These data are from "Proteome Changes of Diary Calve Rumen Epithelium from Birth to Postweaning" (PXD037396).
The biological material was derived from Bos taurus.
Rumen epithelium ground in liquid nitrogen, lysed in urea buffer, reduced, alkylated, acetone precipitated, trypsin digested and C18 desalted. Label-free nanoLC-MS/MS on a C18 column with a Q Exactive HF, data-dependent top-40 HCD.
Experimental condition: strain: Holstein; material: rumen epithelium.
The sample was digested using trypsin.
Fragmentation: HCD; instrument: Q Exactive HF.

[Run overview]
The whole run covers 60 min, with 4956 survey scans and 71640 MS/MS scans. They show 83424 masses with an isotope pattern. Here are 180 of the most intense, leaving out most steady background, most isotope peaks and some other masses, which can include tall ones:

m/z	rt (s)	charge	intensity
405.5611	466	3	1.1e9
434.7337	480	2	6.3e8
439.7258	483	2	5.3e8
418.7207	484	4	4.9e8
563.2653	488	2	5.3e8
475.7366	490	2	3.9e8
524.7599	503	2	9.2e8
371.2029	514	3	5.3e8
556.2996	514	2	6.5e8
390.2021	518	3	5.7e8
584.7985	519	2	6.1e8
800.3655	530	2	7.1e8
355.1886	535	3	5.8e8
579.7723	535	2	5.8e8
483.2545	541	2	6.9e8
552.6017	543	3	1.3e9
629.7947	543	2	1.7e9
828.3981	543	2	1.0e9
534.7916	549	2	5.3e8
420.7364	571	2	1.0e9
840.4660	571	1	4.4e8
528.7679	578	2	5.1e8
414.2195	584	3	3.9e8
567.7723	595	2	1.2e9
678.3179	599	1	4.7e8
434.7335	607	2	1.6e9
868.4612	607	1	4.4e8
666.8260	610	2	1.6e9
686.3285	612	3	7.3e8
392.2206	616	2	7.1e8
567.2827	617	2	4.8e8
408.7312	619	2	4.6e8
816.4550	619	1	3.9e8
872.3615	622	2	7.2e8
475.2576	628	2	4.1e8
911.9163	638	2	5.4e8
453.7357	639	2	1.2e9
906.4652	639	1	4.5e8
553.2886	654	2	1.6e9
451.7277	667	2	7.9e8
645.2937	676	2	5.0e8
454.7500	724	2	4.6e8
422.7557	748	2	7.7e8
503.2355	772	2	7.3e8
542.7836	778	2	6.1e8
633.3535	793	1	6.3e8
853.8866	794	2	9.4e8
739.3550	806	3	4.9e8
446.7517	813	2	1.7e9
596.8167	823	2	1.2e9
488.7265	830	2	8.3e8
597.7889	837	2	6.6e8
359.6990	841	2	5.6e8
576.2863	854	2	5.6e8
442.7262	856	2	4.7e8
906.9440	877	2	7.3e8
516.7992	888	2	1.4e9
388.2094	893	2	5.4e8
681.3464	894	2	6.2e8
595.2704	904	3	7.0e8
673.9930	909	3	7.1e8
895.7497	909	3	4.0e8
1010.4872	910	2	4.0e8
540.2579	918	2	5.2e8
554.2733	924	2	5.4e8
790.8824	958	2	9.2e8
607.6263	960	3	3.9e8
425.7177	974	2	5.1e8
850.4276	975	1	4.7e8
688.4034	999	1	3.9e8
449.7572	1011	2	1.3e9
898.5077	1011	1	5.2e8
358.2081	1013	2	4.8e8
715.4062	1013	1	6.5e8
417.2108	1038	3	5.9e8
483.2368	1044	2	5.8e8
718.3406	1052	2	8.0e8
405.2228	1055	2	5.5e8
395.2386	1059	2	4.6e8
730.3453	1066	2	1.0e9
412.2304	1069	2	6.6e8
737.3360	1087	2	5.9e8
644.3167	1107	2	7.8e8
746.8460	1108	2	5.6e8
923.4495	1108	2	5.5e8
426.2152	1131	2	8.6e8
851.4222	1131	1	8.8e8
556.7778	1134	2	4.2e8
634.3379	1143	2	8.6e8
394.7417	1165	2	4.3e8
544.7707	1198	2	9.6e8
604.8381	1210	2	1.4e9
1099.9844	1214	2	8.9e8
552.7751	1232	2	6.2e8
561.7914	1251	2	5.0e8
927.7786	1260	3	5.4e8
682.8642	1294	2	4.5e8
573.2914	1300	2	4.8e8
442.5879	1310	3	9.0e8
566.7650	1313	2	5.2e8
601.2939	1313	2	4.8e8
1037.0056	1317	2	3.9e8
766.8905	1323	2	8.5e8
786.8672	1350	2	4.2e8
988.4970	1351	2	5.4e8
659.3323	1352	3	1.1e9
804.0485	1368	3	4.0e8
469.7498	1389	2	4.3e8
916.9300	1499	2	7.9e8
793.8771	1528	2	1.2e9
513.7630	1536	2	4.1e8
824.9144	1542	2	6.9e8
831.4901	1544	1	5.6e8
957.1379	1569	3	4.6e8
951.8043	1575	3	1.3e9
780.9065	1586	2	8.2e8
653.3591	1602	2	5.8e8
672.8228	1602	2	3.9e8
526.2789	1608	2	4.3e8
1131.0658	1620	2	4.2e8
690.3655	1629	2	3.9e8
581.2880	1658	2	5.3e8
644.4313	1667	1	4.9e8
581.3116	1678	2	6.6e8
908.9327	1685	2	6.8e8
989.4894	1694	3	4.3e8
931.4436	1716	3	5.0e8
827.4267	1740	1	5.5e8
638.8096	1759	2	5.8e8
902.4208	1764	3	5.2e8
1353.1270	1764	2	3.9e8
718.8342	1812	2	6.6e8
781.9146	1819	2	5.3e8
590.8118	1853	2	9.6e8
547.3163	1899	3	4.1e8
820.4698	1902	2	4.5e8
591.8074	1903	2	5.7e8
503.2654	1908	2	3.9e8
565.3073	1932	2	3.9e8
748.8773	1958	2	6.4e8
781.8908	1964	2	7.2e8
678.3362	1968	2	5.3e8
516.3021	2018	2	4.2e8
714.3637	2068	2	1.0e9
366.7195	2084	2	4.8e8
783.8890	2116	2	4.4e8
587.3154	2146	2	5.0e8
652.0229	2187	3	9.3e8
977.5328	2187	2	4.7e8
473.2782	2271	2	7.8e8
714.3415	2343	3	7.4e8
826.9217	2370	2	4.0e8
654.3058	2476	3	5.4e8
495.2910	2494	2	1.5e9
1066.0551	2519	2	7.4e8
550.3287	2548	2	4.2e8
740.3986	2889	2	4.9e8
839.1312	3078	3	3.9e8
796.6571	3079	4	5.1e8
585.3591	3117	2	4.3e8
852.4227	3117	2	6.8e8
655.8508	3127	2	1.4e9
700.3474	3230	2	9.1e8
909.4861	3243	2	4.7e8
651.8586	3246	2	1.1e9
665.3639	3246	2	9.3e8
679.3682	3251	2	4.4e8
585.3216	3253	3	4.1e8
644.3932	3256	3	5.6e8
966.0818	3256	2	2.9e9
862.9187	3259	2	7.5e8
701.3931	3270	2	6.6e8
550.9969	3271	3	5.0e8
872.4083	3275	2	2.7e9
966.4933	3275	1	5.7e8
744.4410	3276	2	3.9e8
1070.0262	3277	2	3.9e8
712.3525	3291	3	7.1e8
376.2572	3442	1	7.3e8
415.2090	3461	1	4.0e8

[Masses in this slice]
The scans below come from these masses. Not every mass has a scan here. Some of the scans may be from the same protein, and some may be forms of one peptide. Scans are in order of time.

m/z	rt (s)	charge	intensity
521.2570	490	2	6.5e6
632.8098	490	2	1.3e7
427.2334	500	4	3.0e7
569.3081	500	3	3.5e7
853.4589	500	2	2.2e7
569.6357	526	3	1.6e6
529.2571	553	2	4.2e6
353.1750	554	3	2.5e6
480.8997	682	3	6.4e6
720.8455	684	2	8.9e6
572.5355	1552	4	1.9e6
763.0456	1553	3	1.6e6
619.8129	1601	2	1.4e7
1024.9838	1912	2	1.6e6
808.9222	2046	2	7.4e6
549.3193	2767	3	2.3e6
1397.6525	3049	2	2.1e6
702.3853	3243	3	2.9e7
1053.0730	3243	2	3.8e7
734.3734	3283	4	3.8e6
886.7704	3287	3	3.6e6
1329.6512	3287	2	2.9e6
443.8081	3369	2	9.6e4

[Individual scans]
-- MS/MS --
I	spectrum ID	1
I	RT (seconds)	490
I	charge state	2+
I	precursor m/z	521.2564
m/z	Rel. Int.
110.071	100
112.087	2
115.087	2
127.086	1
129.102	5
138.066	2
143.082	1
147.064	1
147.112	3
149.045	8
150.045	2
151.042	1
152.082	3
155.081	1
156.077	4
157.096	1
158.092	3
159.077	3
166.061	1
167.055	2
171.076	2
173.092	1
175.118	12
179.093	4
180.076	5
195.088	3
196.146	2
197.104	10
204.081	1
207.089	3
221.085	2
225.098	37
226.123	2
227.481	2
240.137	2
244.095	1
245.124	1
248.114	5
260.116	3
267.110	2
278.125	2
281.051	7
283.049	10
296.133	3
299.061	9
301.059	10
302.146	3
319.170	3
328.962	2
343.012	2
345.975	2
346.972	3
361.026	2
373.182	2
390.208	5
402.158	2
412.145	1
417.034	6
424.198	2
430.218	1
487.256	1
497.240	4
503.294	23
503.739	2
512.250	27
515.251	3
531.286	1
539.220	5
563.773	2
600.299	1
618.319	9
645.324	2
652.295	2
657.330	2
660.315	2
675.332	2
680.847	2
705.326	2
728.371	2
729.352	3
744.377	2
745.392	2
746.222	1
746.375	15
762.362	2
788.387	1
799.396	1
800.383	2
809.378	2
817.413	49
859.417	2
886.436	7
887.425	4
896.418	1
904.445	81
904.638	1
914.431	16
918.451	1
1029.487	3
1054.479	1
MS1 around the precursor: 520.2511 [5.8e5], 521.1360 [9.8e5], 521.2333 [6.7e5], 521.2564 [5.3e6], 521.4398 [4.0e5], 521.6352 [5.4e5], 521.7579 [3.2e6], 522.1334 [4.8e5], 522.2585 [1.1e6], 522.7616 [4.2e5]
Match: HSAQDLAGSR
Estimated confidence: 0.99
Identified fragments: [(110.071, "imm. H"), (112.087, "imm. R-NH3"), (158.092, "y1-NH3"), (159.077, "SA internal"), (175.118, "y1"), (197.104, "a2"), (207.089, "b2-H2O"), (225.098, "b2"), (245.124, "y2-NH3"), (278.125, "b3-H2O"), (296.133, "b3"), (302.146, "y3-NH3"), (319.170, "y3"), (373.182, "y4-NH3"), (390.208, "y4"), (402.158, "SAQD internal"), (424.198, "b4"), (503.294, "y5"), (512.250, "parent-H2O 2+"), (539.220, "b5"), (600.299, "y6-H2O"), (618.319, "y6"), (652.295, "b6"), (705.326, "b7-H2O"), (728.371, "y7-H2O"), (729.352, "y7-NH3"), (746.375, "y7"), (762.362, "b8-H2O"), (799.396, "y8-H2O"), (800.383, "y8-NH3"), (817.413, "y8"), (886.436, "y9-H2O"), (887.425, "y9-NH3"), (904.445, "y9")]

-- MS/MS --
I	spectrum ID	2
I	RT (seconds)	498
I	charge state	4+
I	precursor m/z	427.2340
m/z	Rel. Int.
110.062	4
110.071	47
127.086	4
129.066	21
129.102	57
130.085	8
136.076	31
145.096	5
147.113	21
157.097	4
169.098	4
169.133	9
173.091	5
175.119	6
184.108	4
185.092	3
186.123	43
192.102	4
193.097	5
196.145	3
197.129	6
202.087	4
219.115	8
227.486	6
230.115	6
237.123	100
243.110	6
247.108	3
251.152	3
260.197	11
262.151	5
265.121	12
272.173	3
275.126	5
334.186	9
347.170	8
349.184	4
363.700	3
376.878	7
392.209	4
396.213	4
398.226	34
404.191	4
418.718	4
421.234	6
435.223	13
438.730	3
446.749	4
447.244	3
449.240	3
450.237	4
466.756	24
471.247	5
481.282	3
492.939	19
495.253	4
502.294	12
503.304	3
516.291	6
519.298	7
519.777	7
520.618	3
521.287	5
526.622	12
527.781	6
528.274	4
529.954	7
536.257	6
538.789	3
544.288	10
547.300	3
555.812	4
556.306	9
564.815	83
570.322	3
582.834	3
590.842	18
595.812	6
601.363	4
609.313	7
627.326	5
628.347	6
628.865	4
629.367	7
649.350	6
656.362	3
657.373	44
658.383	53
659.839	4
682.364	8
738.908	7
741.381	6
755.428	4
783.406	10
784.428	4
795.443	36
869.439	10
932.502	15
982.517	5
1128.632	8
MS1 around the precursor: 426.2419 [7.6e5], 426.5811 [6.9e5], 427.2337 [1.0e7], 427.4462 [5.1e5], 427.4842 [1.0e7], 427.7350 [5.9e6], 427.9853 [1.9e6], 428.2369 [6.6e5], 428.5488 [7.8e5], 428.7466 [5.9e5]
Match: GATYGKPVHHGVNQLK
Estimated confidence: 0.99
Identified fragments: [(110.071, "imm. H"), (129.066, "b2"), (129.102, "y1-H2O"), (130.085, "y1-NH3"), (136.076, "imm. Y"), (145.096, "AT-CO internal"), (147.113, "y1"), (157.097, "GV internal"), (169.133, "PV-CO internal"), (173.091, "AT internal"), (186.123, "GK internal"), (197.129, "PV internal"), (230.115, "b3"), (243.110, "NQ internal"), (260.197, "y2"), (275.126, "HH internal"), (334.186, "PVH internal"), (349.184, "YGK internal"), (376.878, "y10 3+"), (398.226, "y7 2+"), (450.237, "TYGK internal"), (466.756, "y8 2+"), (471.247, "PVHH internal"), (492.939, "y13 3+"), (502.294, "y4"), (516.291, "y9 2+"), (526.622, "y14 3+"), (556.306, "y10-NH3 2+"), (564.815, "y10 2+"), (601.363, "y5"), (628.865, "y11 2+"), (657.373, "y12 2+"), (658.383, "y6"), (659.839, "b13 2+"), (738.908, "y13 2+"), (795.443, "y7"), (932.502, "y8"), (1128.632, "y10")]

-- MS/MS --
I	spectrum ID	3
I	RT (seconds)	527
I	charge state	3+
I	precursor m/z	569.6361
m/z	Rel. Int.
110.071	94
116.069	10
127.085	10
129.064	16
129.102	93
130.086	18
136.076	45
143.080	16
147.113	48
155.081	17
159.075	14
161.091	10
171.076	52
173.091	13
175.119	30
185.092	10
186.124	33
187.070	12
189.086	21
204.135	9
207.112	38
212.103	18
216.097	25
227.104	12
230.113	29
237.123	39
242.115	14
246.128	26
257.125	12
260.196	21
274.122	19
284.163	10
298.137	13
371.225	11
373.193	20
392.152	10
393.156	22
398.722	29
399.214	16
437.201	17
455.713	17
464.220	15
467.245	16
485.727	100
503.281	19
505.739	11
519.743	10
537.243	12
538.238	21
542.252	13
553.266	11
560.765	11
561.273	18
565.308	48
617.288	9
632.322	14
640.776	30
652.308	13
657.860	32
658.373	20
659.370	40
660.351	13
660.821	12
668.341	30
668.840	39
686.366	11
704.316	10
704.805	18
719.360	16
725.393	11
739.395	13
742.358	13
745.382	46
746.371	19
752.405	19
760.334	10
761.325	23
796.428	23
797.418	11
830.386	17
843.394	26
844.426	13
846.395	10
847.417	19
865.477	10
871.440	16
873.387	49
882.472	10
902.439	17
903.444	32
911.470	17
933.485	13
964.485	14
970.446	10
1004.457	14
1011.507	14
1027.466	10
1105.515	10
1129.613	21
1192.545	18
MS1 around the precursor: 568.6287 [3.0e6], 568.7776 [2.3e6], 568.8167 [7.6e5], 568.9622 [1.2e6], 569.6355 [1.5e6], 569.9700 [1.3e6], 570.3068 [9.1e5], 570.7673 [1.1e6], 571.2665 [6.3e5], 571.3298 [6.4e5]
Against scan 2, this peptide measures about 0.98 Da heavier. Shared peaks include that scan's b2, b3, y1 and y2. Shifted by that mass, divided by the ion's charge: scan 2's y4 to 503.281, y6 to 659.370, y7 to 796.428, y7 2+ to 398.722, y8 to 933.485.
Match: GATYGKPVHHGVN(+0.98)QLK
Estimated confidence: 0.75
Close rivals: GATYGKPVHHGVNQ(+0.98)LK 0.20
Identified fragments for the first candidate: [(110.071, "imm. H"), (129.064, "b2"), (129.102, "y1-H2O"), (130.086, "y1-NH3"), (136.076, "imm. Y"), (147.113, "y1"), (212.103, "b3-H2O"), (230.113, "b3"), (260.196, "y2"), (371.225, "y3-NH3"), (398.722, "y7 2+"), (467.245, "y8 2+"), (503.281, "y4"), (565.308, "y10 2+"), (657.860, "y12 2+"), (659.370, "y6"), (739.395, "y13 2+"), (796.428, "y7"), (911.470, "b9"), (933.485, "y8"), (1129.613, "y10")]

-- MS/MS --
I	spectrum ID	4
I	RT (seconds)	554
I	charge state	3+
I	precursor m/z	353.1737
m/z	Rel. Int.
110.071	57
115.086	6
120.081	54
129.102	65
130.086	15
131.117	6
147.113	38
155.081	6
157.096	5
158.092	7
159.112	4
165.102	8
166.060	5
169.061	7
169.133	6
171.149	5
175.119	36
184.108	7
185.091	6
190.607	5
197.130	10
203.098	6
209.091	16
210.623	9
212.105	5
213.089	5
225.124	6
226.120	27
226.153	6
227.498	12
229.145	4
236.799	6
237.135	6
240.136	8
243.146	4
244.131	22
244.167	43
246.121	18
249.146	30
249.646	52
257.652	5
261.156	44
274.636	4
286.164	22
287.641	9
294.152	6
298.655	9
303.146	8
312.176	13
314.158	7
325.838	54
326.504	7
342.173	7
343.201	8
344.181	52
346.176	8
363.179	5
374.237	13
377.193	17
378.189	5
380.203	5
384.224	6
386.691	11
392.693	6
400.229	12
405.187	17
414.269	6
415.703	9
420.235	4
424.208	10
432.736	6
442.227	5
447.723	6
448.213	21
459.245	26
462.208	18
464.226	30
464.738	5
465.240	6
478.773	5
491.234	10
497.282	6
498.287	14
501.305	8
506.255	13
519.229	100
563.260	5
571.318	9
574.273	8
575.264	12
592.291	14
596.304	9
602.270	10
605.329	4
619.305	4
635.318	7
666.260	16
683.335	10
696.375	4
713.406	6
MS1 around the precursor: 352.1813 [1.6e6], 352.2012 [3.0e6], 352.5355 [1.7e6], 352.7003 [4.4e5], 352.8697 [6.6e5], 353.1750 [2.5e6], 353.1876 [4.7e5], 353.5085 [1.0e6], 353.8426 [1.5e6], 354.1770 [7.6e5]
Match: EGVHGGM(+15.99)INK
Estimated confidence: 0.99
Identified fragments: [(110.071, "imm. H"), (129.102, "y1-H2O"), (130.086, "y1-NH3"), (147.113, "y1"), (169.061, "b2-H2O"), (203.098, "b4-H2O 2+"), (212.105, "b4 2+"), (243.146, "y2-H2O"), (244.131, "y2-NH3"), (261.156, "y2"), (374.237, "y3"), (386.691, "y7 2+"), (405.187, "b4-H2O"), (432.736, "y9-CH4SO 2+"), (462.208, "b5-H2O"), (464.738, "y9 2+"), (465.240, "y9 2+ isotope"), (519.229, "b6-H2O"), (571.318, "y6-CH4SO"), (635.318, "y6"), (666.260, "b7-H2O")]

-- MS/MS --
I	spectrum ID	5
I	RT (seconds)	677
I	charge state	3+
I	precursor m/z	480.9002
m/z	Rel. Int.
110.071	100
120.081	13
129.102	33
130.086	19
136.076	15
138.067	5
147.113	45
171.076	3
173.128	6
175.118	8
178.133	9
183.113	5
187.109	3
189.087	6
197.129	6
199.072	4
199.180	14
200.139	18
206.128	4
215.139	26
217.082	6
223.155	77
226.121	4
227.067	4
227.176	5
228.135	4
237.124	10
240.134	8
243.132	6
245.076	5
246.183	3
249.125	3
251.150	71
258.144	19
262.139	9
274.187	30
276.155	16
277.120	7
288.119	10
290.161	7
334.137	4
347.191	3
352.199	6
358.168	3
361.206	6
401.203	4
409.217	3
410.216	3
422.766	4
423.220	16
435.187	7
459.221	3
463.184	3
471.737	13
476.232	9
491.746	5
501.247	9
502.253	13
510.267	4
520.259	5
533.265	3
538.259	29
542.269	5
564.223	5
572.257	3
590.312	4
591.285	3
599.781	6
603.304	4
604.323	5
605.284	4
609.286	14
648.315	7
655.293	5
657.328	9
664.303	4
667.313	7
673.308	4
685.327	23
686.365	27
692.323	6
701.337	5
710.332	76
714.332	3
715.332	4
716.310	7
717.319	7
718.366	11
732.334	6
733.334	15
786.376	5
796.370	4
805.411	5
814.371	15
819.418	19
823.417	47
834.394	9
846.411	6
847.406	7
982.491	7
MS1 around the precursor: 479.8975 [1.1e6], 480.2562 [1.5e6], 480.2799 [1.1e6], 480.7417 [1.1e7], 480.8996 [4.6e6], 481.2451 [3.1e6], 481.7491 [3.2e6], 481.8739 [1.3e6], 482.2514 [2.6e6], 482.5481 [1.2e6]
Match: LEDTYTNKDVDK
Estimated confidence: 0.99
Identified fragments: [(129.102, "y1-H2O"), (130.086, "y1-NH3"), (136.076, "imm. Y"), (147.113, "y1"), (215.139, "a2"), (243.132, "b2"), (262.139, "y2"), (358.168, "b3"), (361.206, "y3"), (401.203, "y7-H2O 2+"), (410.216, "y7 2+"), (476.232, "y4"), (491.746, "y8 2+"), (533.265, "y9-H2O 2+"), (542.269, "y9 2+"), (599.781, "y10 2+"), (604.323, "y5"), (655.293, "y11-H2O 2+"), (664.303, "y11 2+"), (701.337, "y6-NH3"), (718.366, "y6"), (819.418, "y7"), (982.491, "y8")]
Probably mixed in: HLTGEFEK, charge 2, m/z 480.74; its peaks: b2 251.150, y2 276.155, b3 352.199, b4 409.217, y3 423.220, b5 538.259, y5 609.286, b6 685.327, y6 710.332, b7 814.371, y7 823.417

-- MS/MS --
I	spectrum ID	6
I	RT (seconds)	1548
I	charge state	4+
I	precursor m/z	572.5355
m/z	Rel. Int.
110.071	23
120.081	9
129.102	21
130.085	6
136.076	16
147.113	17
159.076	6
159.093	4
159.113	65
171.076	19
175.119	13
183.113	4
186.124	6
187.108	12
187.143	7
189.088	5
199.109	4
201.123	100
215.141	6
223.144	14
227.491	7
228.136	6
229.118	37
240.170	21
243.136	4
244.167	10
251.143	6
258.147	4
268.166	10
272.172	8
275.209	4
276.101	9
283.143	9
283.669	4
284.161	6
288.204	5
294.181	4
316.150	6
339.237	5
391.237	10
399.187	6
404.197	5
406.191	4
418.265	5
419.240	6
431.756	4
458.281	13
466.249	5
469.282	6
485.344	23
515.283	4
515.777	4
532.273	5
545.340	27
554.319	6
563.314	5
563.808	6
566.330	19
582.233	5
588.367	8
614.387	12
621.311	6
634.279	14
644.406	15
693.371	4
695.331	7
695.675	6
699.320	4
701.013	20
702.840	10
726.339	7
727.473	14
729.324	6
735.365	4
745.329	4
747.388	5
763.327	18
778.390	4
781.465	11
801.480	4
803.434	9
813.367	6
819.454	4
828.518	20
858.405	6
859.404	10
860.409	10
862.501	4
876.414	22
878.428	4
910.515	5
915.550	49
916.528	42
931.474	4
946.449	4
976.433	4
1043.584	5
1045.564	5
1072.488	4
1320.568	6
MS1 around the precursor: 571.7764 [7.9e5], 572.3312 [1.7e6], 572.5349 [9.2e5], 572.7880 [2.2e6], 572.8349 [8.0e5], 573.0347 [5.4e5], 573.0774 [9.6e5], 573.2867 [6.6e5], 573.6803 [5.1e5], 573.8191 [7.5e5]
Match: SVGC(+57.02)DRPINYNTEHVGTVLR
Estimated confidence: 0.90
Identified fragments: [(110.071, "imm. H"), (136.076, "imm. Y"), (159.113, "a2"), (175.119, "y1"), (187.108, "b2"), (258.147, "VGT internal"), (288.204, "y2"), (391.237, "y7 2+"), (545.340, "y5"), (644.406, "y6"), (701.013, "y18 3+"), (745.329, "b13-NH3 2+"), (781.465, "y7"), (813.367, "b14-H2O 2+"), (910.515, "y8")]

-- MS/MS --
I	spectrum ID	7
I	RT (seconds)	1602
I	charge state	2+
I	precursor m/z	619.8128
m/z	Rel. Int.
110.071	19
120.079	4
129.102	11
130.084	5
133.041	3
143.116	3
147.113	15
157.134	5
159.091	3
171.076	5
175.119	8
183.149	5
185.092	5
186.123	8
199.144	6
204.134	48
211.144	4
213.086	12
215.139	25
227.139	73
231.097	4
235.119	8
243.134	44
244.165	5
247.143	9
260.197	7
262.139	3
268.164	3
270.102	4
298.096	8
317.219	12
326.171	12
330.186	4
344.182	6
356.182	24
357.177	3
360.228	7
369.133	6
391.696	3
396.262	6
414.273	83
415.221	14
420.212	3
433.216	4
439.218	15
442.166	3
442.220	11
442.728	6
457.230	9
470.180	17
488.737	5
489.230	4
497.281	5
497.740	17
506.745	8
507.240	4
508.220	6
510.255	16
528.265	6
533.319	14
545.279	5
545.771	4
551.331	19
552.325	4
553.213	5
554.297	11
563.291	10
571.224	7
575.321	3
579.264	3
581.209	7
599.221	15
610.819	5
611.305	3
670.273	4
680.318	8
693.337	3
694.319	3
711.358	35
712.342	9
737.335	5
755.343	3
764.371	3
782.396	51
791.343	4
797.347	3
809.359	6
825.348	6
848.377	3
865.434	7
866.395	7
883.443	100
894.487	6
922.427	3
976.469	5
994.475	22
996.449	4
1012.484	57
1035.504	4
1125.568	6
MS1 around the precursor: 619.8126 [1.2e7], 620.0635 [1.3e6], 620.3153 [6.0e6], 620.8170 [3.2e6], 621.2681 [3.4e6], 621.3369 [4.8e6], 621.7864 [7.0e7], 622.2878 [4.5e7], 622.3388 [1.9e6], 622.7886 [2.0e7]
Match: (+42.01)-ALETAC(+57.02)HPLGK
Estimated confidence: 0.99
Identified fragments: [(110.071, "imm. H"), (129.102, "y1-H2O"), (130.084, "y1-NH3"), (147.113, "y1"), (183.149, "PL-CO internal"), (186.123, "y2-H2O"), (199.144, "a2"), (204.134, "y2"), (211.144, "PL internal"), (213.086, "ET-H2O internal"), (215.139, "LE-CO internal"), (227.139, "b2"), (231.097, "ET internal"), (235.119, "HP internal"), (243.134, "LE internal"), (268.164, "PLG internal"), (270.102, "C(+57.02)H-CO internal"), (298.096, "C(+57.02)H internal"), (317.219, "y3"), (326.171, "LET-H2O internal"), (344.182, "LET internal"), (356.182, "b3"), (369.133, "AC(+57.02)H internal"), (391.696, "y7 2+"), (396.262, "y4-H2O"), (414.273, "y4"), (415.221, "LETA internal"), (433.216, "y8-H2O 2+"), (439.218, "b4-H2O"), (442.220, "y8 2+"), (457.230, "b4"), (470.180, "TAC(+57.02)H internal"), (497.740, "y9-H2O 2+"), (506.745, "y9 2+"), (510.255, "b5-H2O"), (528.265, "b5"), (551.331, "y5"), (563.291, "y10 2+"), (611.305, "parent-NH3 2+"), (670.273, "b6-H2O"), (711.358, "y6"), (782.396, "y7"), (825.348, "b7"), (865.434, "y8-H2O"), (883.443, "y8"), (994.475, "y9-H2O"), (1012.484, "y9"), (1035.504, "b9"), (1125.568, "y10")]

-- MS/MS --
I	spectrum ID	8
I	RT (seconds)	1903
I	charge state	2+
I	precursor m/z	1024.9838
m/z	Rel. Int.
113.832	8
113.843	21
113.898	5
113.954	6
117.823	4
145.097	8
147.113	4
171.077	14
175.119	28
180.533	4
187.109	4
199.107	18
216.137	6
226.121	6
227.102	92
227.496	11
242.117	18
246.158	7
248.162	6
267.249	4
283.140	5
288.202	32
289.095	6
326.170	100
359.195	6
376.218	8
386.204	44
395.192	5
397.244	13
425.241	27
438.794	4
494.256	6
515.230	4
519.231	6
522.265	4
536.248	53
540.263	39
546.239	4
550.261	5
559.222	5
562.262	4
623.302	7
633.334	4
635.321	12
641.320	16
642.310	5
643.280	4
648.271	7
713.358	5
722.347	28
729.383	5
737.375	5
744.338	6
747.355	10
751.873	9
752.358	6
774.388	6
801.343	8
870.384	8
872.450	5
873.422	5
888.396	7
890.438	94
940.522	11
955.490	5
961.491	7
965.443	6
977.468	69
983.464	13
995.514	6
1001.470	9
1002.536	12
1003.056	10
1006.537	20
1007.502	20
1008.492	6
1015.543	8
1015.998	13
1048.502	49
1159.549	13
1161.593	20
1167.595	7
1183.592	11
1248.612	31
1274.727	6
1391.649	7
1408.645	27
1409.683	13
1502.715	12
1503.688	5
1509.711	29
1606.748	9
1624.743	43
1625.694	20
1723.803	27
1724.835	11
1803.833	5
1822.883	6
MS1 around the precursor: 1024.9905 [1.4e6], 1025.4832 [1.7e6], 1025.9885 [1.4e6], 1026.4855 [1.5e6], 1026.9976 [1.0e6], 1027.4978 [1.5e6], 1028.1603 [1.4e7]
Match: PEVVDTC(+57.02)SLASPASVC(+57.02)QTK
Estimated confidence: 0.99
Identified fragments: [(147.113, "y1"), (187.109, "SV internal"), (199.107, "a2"), (227.102, "b2"), (248.162, "y2"), (289.095, "C(+57.02)Q internal"), (326.170, "b3"), (359.195, "y3-NH3"), (376.218, "y3"), (397.244, "a4"), (425.241, "b4"), (515.230, "PASVC(+57.02) internal"), (519.231, "y4-NH3"), (522.265, "b5-H2O"), (536.248, "y4"), (540.263, "b5"), (623.302, "b6-H2O"), (635.321, "y5"), (641.320, "b6"), (722.347, "y6"), (801.343, "b7"), (873.422, "y8-NH3"), (890.438, "y8"), (977.468, "y9"), (983.464, "b9-H2O"), (1001.470, "b9"), (1015.998, "parent-H2O 2+"), (1048.502, "y10"), (1159.549, "b11"), (1161.593, "y11"), (1248.612, "y12"), (1391.649, "y13-NH3"), (1408.645, "y13"), (1509.711, "y14"), (1606.748, "y15-H2O"), (1624.743, "y15"), (1723.803, "y16"), (1822.883, "y17")]

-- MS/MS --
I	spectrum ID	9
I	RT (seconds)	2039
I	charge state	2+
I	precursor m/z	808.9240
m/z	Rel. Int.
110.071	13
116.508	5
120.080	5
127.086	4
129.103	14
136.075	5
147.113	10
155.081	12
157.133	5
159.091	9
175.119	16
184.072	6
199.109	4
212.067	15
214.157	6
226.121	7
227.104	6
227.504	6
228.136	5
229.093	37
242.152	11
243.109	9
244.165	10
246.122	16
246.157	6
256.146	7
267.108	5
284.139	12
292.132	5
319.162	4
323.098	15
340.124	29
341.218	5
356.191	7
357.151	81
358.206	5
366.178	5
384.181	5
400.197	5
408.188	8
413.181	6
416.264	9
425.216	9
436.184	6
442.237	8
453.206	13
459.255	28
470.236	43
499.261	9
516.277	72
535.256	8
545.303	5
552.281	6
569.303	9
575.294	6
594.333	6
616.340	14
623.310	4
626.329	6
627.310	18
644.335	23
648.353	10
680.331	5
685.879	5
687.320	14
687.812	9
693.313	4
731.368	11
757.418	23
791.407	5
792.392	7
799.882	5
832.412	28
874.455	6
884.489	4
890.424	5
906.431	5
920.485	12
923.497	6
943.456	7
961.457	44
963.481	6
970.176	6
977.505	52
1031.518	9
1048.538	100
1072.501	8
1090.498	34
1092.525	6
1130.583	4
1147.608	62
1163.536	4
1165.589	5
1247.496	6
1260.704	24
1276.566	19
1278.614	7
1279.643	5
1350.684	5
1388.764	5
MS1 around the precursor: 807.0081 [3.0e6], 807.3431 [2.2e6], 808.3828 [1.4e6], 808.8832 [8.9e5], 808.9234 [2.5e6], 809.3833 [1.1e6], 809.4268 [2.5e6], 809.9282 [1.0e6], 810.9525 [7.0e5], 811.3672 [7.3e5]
Match: NNQLVAGYLQGPNTK
Estimated confidence: 0.99
Identified fragments: [(127.086, "GP-CO internal"), (129.103, "y1-H2O"), (136.075, "imm. Y"), (147.113, "y1"), (155.081, "GP internal"), (212.067, "b2-NH3"), (228.136, "VAG internal"), (229.093, "b2"), (243.109, "NQ internal"), (340.124, "b3-NH3"), (341.218, "QLV internal"), (356.191, "NQL internal"), (357.151, "b3"), (442.237, "a4"), (453.206, "b4-NH3"), (459.255, "y4"), (470.236, "b4"), (516.277, "y5"), (552.281, "b5-NH3"), (569.303, "b5"), (623.310, "b6-NH3"), (626.329, "y6-H2O"), (627.310, "y6-NH3"), (644.335, "y6"), (680.331, "b7-NH3"), (685.879, "y13-H2O 2+"), (757.418, "y7"), (920.485, "y8"), (977.505, "y9"), (1031.518, "y10-NH3"), (1048.538, "y10"), (1130.583, "y11-NH3"), (1147.608, "y11"), (1260.704, "y12")]

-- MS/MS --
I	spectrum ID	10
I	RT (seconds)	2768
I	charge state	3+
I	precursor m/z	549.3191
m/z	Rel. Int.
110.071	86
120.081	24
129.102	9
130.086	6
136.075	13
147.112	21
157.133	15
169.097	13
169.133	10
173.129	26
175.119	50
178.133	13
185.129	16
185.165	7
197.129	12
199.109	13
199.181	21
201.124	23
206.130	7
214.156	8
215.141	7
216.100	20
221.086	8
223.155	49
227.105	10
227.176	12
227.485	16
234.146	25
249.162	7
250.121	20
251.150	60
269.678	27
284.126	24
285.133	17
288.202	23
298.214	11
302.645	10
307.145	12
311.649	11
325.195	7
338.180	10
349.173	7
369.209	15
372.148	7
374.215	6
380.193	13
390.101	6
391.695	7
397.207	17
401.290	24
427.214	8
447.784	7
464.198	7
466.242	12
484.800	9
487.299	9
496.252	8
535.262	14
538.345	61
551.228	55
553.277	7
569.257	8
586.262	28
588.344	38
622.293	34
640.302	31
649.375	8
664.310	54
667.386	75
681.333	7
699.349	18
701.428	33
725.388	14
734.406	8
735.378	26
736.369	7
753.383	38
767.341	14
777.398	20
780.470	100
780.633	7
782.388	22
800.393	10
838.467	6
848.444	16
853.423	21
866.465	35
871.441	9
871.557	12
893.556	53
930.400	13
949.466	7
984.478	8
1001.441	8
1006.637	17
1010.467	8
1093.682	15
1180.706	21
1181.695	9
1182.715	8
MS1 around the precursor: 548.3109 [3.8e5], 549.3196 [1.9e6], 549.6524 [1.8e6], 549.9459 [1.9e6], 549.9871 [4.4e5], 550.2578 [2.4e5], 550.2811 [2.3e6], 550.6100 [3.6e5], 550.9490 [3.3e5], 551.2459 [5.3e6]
Match: HLSQSSLLLEHLLR
Estimated confidence: 0.99
Identified fragments: [(110.071, "imm. H"), (173.129, "LS-CO internal"), (175.119, "y1"), (199.181, "LL-CO internal"), (201.124, "LS internal"), (223.155, "a2"), (227.176, "LL internal"), (251.150, "b2"), (269.678, "y4 2+"), (288.202, "y2"), (311.649, "b6-H2O 2+"), (325.195, "y5-H2O 2+"), (338.180, "b3"), (380.193, "LEH internal"), (401.290, "y3"), (466.242, "b4"), (535.262, "b5-H2O"), (538.345, "y4"), (553.277, "b5"), (622.293, "b6-H2O"), (640.302, "b6"), (649.375, "y5-H2O"), (667.386, "y5"), (725.388, "a7"), (735.378, "b7-H2O"), (736.369, "b7-NH3"), (753.383, "b7"), (780.470, "y6"), (866.465, "b8"), (893.556, "y7"), (1006.637, "y8"), (1093.682, "y9"), (1180.706, "y10")]
Probably mixed in: FHTEALTALLSDDSK, charge 3, m/z 549.95; its peaks: y1 147.112, y2 234.146, b2 285.133, y3 349.173, y4 464.198, y5 551.228, b5 586.262, y6 664.310, b6 699.349, y7 777.398, b7 800.393

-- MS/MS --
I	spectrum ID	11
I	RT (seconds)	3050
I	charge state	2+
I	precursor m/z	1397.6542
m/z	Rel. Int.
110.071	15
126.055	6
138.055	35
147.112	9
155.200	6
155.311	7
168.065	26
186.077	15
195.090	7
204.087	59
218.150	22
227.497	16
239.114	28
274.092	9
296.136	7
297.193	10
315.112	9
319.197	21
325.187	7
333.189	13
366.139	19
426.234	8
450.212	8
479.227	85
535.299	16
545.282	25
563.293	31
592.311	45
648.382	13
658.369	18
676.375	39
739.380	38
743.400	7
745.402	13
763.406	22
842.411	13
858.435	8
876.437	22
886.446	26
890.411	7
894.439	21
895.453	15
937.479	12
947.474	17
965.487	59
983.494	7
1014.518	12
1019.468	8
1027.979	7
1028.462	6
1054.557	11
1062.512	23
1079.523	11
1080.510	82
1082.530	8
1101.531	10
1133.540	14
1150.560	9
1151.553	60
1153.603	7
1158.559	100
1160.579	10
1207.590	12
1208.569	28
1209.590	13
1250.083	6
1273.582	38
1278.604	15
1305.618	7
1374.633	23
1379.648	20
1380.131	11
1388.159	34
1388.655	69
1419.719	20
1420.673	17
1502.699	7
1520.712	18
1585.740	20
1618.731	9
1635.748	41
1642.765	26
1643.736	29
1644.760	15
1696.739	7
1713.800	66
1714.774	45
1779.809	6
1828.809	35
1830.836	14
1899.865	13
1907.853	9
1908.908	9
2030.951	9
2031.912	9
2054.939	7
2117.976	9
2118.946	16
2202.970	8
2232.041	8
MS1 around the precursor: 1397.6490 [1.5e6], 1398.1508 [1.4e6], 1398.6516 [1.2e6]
Match: HTGPGLLSMANSGPNTNGSQFFLTCDK
Estimated confidence: 0.90
Identified fragments: [(110.071, "imm. H"), (147.112, "y1"), (239.114, "b2"), (296.136, "b3"), (325.187, "GPGL internal"), (450.212, "b5"), (535.299, "a6"), (545.282, "b6-H2O"), (563.293, "b6"), (648.382, "a7"), (658.369, "b7-H2O"), (676.375, "b7"), (745.402, "b8-H2O"), (763.406, "b8"), (876.437, "b9-H2O"), (894.439, "b9"), (947.474, "b10-H2O"), (965.487, "b10"), (1062.512, "b11-NH3"), (1079.523, "b11"), (1250.083, "y24 2+"), (1278.604, "y25 2+"), (1388.655, "parent-H2O 2+"), (2031.912, "y19"), (2118.946, "y20"), (2232.041, "y21")]

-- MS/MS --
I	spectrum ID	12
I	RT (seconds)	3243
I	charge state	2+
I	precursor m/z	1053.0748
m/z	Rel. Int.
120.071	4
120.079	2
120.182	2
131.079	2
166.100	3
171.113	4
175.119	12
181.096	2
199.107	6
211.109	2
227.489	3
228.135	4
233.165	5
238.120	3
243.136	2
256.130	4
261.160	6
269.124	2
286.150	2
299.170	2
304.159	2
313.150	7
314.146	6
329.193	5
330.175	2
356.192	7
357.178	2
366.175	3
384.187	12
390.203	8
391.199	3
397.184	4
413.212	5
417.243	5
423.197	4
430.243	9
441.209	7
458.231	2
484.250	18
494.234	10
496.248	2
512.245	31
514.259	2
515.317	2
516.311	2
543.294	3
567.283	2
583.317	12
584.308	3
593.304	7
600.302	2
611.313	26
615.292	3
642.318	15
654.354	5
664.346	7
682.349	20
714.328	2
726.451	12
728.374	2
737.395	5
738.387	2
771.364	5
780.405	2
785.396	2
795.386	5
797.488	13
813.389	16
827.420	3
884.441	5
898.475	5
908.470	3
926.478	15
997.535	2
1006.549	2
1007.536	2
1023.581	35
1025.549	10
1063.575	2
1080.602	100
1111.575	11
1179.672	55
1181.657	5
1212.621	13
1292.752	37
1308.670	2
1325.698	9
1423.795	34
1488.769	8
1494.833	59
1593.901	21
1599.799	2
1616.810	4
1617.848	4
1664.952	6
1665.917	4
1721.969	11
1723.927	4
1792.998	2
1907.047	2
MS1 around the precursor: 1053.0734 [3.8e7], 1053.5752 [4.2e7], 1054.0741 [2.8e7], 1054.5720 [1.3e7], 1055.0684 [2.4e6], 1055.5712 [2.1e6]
Match: PTGGAGAVAMLVGPEAPLVLER
Estimated confidence: 0.99
Identified fragments: [(171.113, "a2"), (175.119, "y1"), (181.096, "b2-H2O"), (199.107, "b2"), (228.135, "a3"), (238.120, "b3-H2O"), (243.136, "LE internal"), (256.130, "b3"), (286.150, "y2-H2O"), (299.170, "AGAV internal"), (304.159, "y2"), (313.150, "b4"), (356.192, "a5"), (366.175, "b5-H2O"), (384.187, "b5"), (413.212, "a6"), (417.243, "y3"), (423.197, "b6-H2O"), (441.209, "b6"), (484.250, "a7"), (494.234, "b7-H2O"), (512.245, "b7"), (516.311, "y4"), (583.317, "a8"), (593.304, "b8-H2O"), (611.313, "b8"), (654.354, "a9"), (664.346, "b9-H2O"), (682.349, "b9"), (726.451, "y6"), (785.396, "a10"), (795.386, "b10-H2O"), (797.488, "y7"), (813.389, "b10"), (898.475, "a11"), (908.470, "b11-H2O"), (926.478, "b11"), (1006.549, "y9-NH3"), (1007.536, "b12-H2O"), (1023.581, "y9"), (1025.549, "b12"), (1063.575, "y10-NH3"), (1080.602, "y10"), (1179.672, "y11"), (1292.752, "y12"), (1308.670, "b15"), (1423.795, "y13"), (1494.833, "y14"), (1593.901, "y15"), (1664.952, "y16"), (1721.969, "y17"), (1792.998, "y18"), (1907.047, "y20")]

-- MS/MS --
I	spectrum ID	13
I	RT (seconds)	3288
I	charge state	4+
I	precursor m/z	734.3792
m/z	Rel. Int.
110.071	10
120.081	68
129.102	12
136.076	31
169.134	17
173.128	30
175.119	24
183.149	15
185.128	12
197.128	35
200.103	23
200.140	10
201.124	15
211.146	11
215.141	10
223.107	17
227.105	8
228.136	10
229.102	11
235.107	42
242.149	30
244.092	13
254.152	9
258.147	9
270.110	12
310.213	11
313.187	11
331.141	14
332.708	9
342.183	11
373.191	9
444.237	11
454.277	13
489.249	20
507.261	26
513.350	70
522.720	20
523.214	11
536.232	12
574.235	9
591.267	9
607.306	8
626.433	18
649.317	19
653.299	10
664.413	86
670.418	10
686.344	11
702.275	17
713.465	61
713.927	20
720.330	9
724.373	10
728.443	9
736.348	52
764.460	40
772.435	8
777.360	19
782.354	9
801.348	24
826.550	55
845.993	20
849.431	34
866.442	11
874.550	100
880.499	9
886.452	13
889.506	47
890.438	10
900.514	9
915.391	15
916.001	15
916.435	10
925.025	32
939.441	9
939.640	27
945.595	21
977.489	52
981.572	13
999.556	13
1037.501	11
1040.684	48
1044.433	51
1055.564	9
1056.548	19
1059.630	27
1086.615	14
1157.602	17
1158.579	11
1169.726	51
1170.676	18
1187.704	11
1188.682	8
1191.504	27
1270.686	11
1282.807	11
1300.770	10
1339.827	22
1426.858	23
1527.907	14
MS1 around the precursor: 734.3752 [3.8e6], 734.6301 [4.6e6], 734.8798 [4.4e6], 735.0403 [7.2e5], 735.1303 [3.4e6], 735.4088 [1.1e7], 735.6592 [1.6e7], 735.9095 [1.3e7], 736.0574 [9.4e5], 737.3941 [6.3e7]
Match: DFSSHQVNEFLAQMLQNAPLPLGHIK
Estimated confidence: 0.99
Identified fragments: [(110.071, "imm. H"), (120.081, "imm. F"), (129.102, "y1-H2O"), (235.107, "a2"), (313.187, "LAQ internal"), (331.141, "AQM internal"), (332.708, "y6 2+"), (373.191, "QML internal"), (454.277, "y4"), (522.720, "b9 2+"), (664.413, "y6"), (702.275, "b6"), (801.348, "b7"), (874.550, "y8"), (915.391, "b8"), (945.595, "y9"), (1044.433, "b9"), (1059.630, "y10"), (1170.676, "y11-NH3"), (1187.704, "y11"), (1191.504, "b10"), (1300.770, "y12")]

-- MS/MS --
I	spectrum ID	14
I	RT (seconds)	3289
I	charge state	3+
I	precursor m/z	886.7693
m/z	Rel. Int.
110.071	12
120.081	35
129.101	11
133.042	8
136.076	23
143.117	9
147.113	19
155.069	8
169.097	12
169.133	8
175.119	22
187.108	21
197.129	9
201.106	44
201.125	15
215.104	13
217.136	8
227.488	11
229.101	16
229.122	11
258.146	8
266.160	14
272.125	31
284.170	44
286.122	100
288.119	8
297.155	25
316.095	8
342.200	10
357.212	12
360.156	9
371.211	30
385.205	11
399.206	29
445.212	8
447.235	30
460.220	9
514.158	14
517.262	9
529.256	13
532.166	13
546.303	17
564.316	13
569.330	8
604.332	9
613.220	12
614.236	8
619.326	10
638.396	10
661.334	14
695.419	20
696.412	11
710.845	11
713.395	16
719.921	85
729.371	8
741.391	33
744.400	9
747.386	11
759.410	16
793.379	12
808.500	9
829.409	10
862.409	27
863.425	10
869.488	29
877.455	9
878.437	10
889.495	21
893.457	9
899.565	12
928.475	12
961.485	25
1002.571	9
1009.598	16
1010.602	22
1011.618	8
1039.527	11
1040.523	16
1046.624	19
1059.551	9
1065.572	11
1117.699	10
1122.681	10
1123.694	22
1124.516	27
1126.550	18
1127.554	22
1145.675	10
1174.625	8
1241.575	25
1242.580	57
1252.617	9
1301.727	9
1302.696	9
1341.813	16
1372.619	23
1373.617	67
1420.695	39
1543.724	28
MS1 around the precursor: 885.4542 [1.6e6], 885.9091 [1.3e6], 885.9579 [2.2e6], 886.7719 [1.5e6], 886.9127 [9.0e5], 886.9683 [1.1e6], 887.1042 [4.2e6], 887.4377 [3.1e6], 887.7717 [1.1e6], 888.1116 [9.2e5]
Match: DVGILAMEVYFPAQYVDQTELEK
Estimated confidence: 0.99
Identified fragments: [(120.081, "imm. F"), (129.101, "y1-H2O"), (136.076, "imm. Y"), (147.113, "y1"), (187.108, "a2"), (215.104, "b2"), (258.146, "y2-H2O"), (272.125, "b3"), (357.212, "a4"), (385.205, "b4"), (569.330, "b6"), (619.326, "y5"), (710.845, "y12 2+"), (729.371, "y6-H2O"), (747.386, "y6"), (829.409, "b8"), (862.409, "y7"), (928.475, "b9"), (961.485, "y8"), (1252.617, "y10"), (1420.695, "y12")]

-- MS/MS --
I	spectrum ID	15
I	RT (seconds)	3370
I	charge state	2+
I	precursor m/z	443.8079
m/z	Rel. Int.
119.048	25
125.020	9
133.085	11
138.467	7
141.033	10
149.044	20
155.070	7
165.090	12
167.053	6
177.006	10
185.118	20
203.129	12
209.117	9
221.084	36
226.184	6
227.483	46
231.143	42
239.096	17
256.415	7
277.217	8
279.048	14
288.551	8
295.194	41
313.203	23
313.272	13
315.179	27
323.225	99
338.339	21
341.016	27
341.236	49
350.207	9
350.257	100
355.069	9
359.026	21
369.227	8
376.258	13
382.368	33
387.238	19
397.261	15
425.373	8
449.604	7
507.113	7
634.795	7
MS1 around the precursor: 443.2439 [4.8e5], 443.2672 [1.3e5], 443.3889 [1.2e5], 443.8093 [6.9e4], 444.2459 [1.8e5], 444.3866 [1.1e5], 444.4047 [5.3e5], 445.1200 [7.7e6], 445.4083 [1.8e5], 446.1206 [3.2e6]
Match: unknown

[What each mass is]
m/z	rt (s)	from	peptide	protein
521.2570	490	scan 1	HSAQDLAGSR	HMGCS2
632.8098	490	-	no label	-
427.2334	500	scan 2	GATYGKPVHHGVNQLK	RPL15
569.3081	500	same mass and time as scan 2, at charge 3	GATYGKPVHHGVNQLK	RPL15
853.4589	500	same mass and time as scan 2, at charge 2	GATYGKPVHHGVNQLK	RPL15
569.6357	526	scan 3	GATYGKPVHHGVN(+0.98)QLK (site uncertain)	RPL15
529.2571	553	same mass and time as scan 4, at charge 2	EGVHGGM(+15.99)INK	PFN1
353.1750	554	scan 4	EGVHGGM(+15.99)INK	PFN1
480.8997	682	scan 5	LEDTYTNKDVDK	HMGCS2
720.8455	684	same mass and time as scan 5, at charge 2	LEDTYTNKDVDK	HMGCS2
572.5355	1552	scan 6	SVGC(+57.02)DRPINYNTEHVGTVLR	PTGR3
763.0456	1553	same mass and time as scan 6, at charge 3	SVGC(+57.02)DRPINYNTEHVGTVLR	PTGR3
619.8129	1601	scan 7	(+42.01)-ALETAC(+57.02)HPLGK	a variant or close relative of IL1RN
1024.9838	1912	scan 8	PEVVDTC(+57.02)SLASPASVC(+57.02)QTK	LTA4H
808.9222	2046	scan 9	NNQLVAGYLQGPNTK	IL1RN
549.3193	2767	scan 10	HLSQSSLLLEHLLR	TMEM214
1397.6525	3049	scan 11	HTGPGLLSMANSGPNTNGSQFFLTCDK	PPIE
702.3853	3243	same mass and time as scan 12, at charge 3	PTGGAGAVAMLVGPEAPLVLER	HMGCS2
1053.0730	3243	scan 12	PTGGAGAVAMLVGPEAPLVLER	HMGCS2
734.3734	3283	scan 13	DFSSHQVNEFLAQMLQNAPLPLGHIK	LTA4H
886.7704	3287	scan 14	DVGILAMEVYFPAQYVDQTELEK	HMGCS2
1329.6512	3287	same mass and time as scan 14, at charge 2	DVGILAMEVYFPAQYVDQTELEK	HMGCS2
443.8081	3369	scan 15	no label	-

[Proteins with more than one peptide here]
- Scans 1, 5, 12 and 14: 4 peptides of Hydroxymethylglutaryl-CoA synthase, mitochondrial (HMGCS2, Q2KIE6). These scans cover residues 53-75, 207-228, 343-354 and 397-406 of its 508 residues.
- Scans 7 and 9: 2 peptides of Interleukin-1 receptor antagonist protein (IL1RN, O77482) or of its close relatives.
- Scans 8 and 13: 2 peptides of Leukotriene A-4 hydrolase (LTA4H, Q3SZH7). These scans cover residues 2-20 and 494-519 of its 611 residues.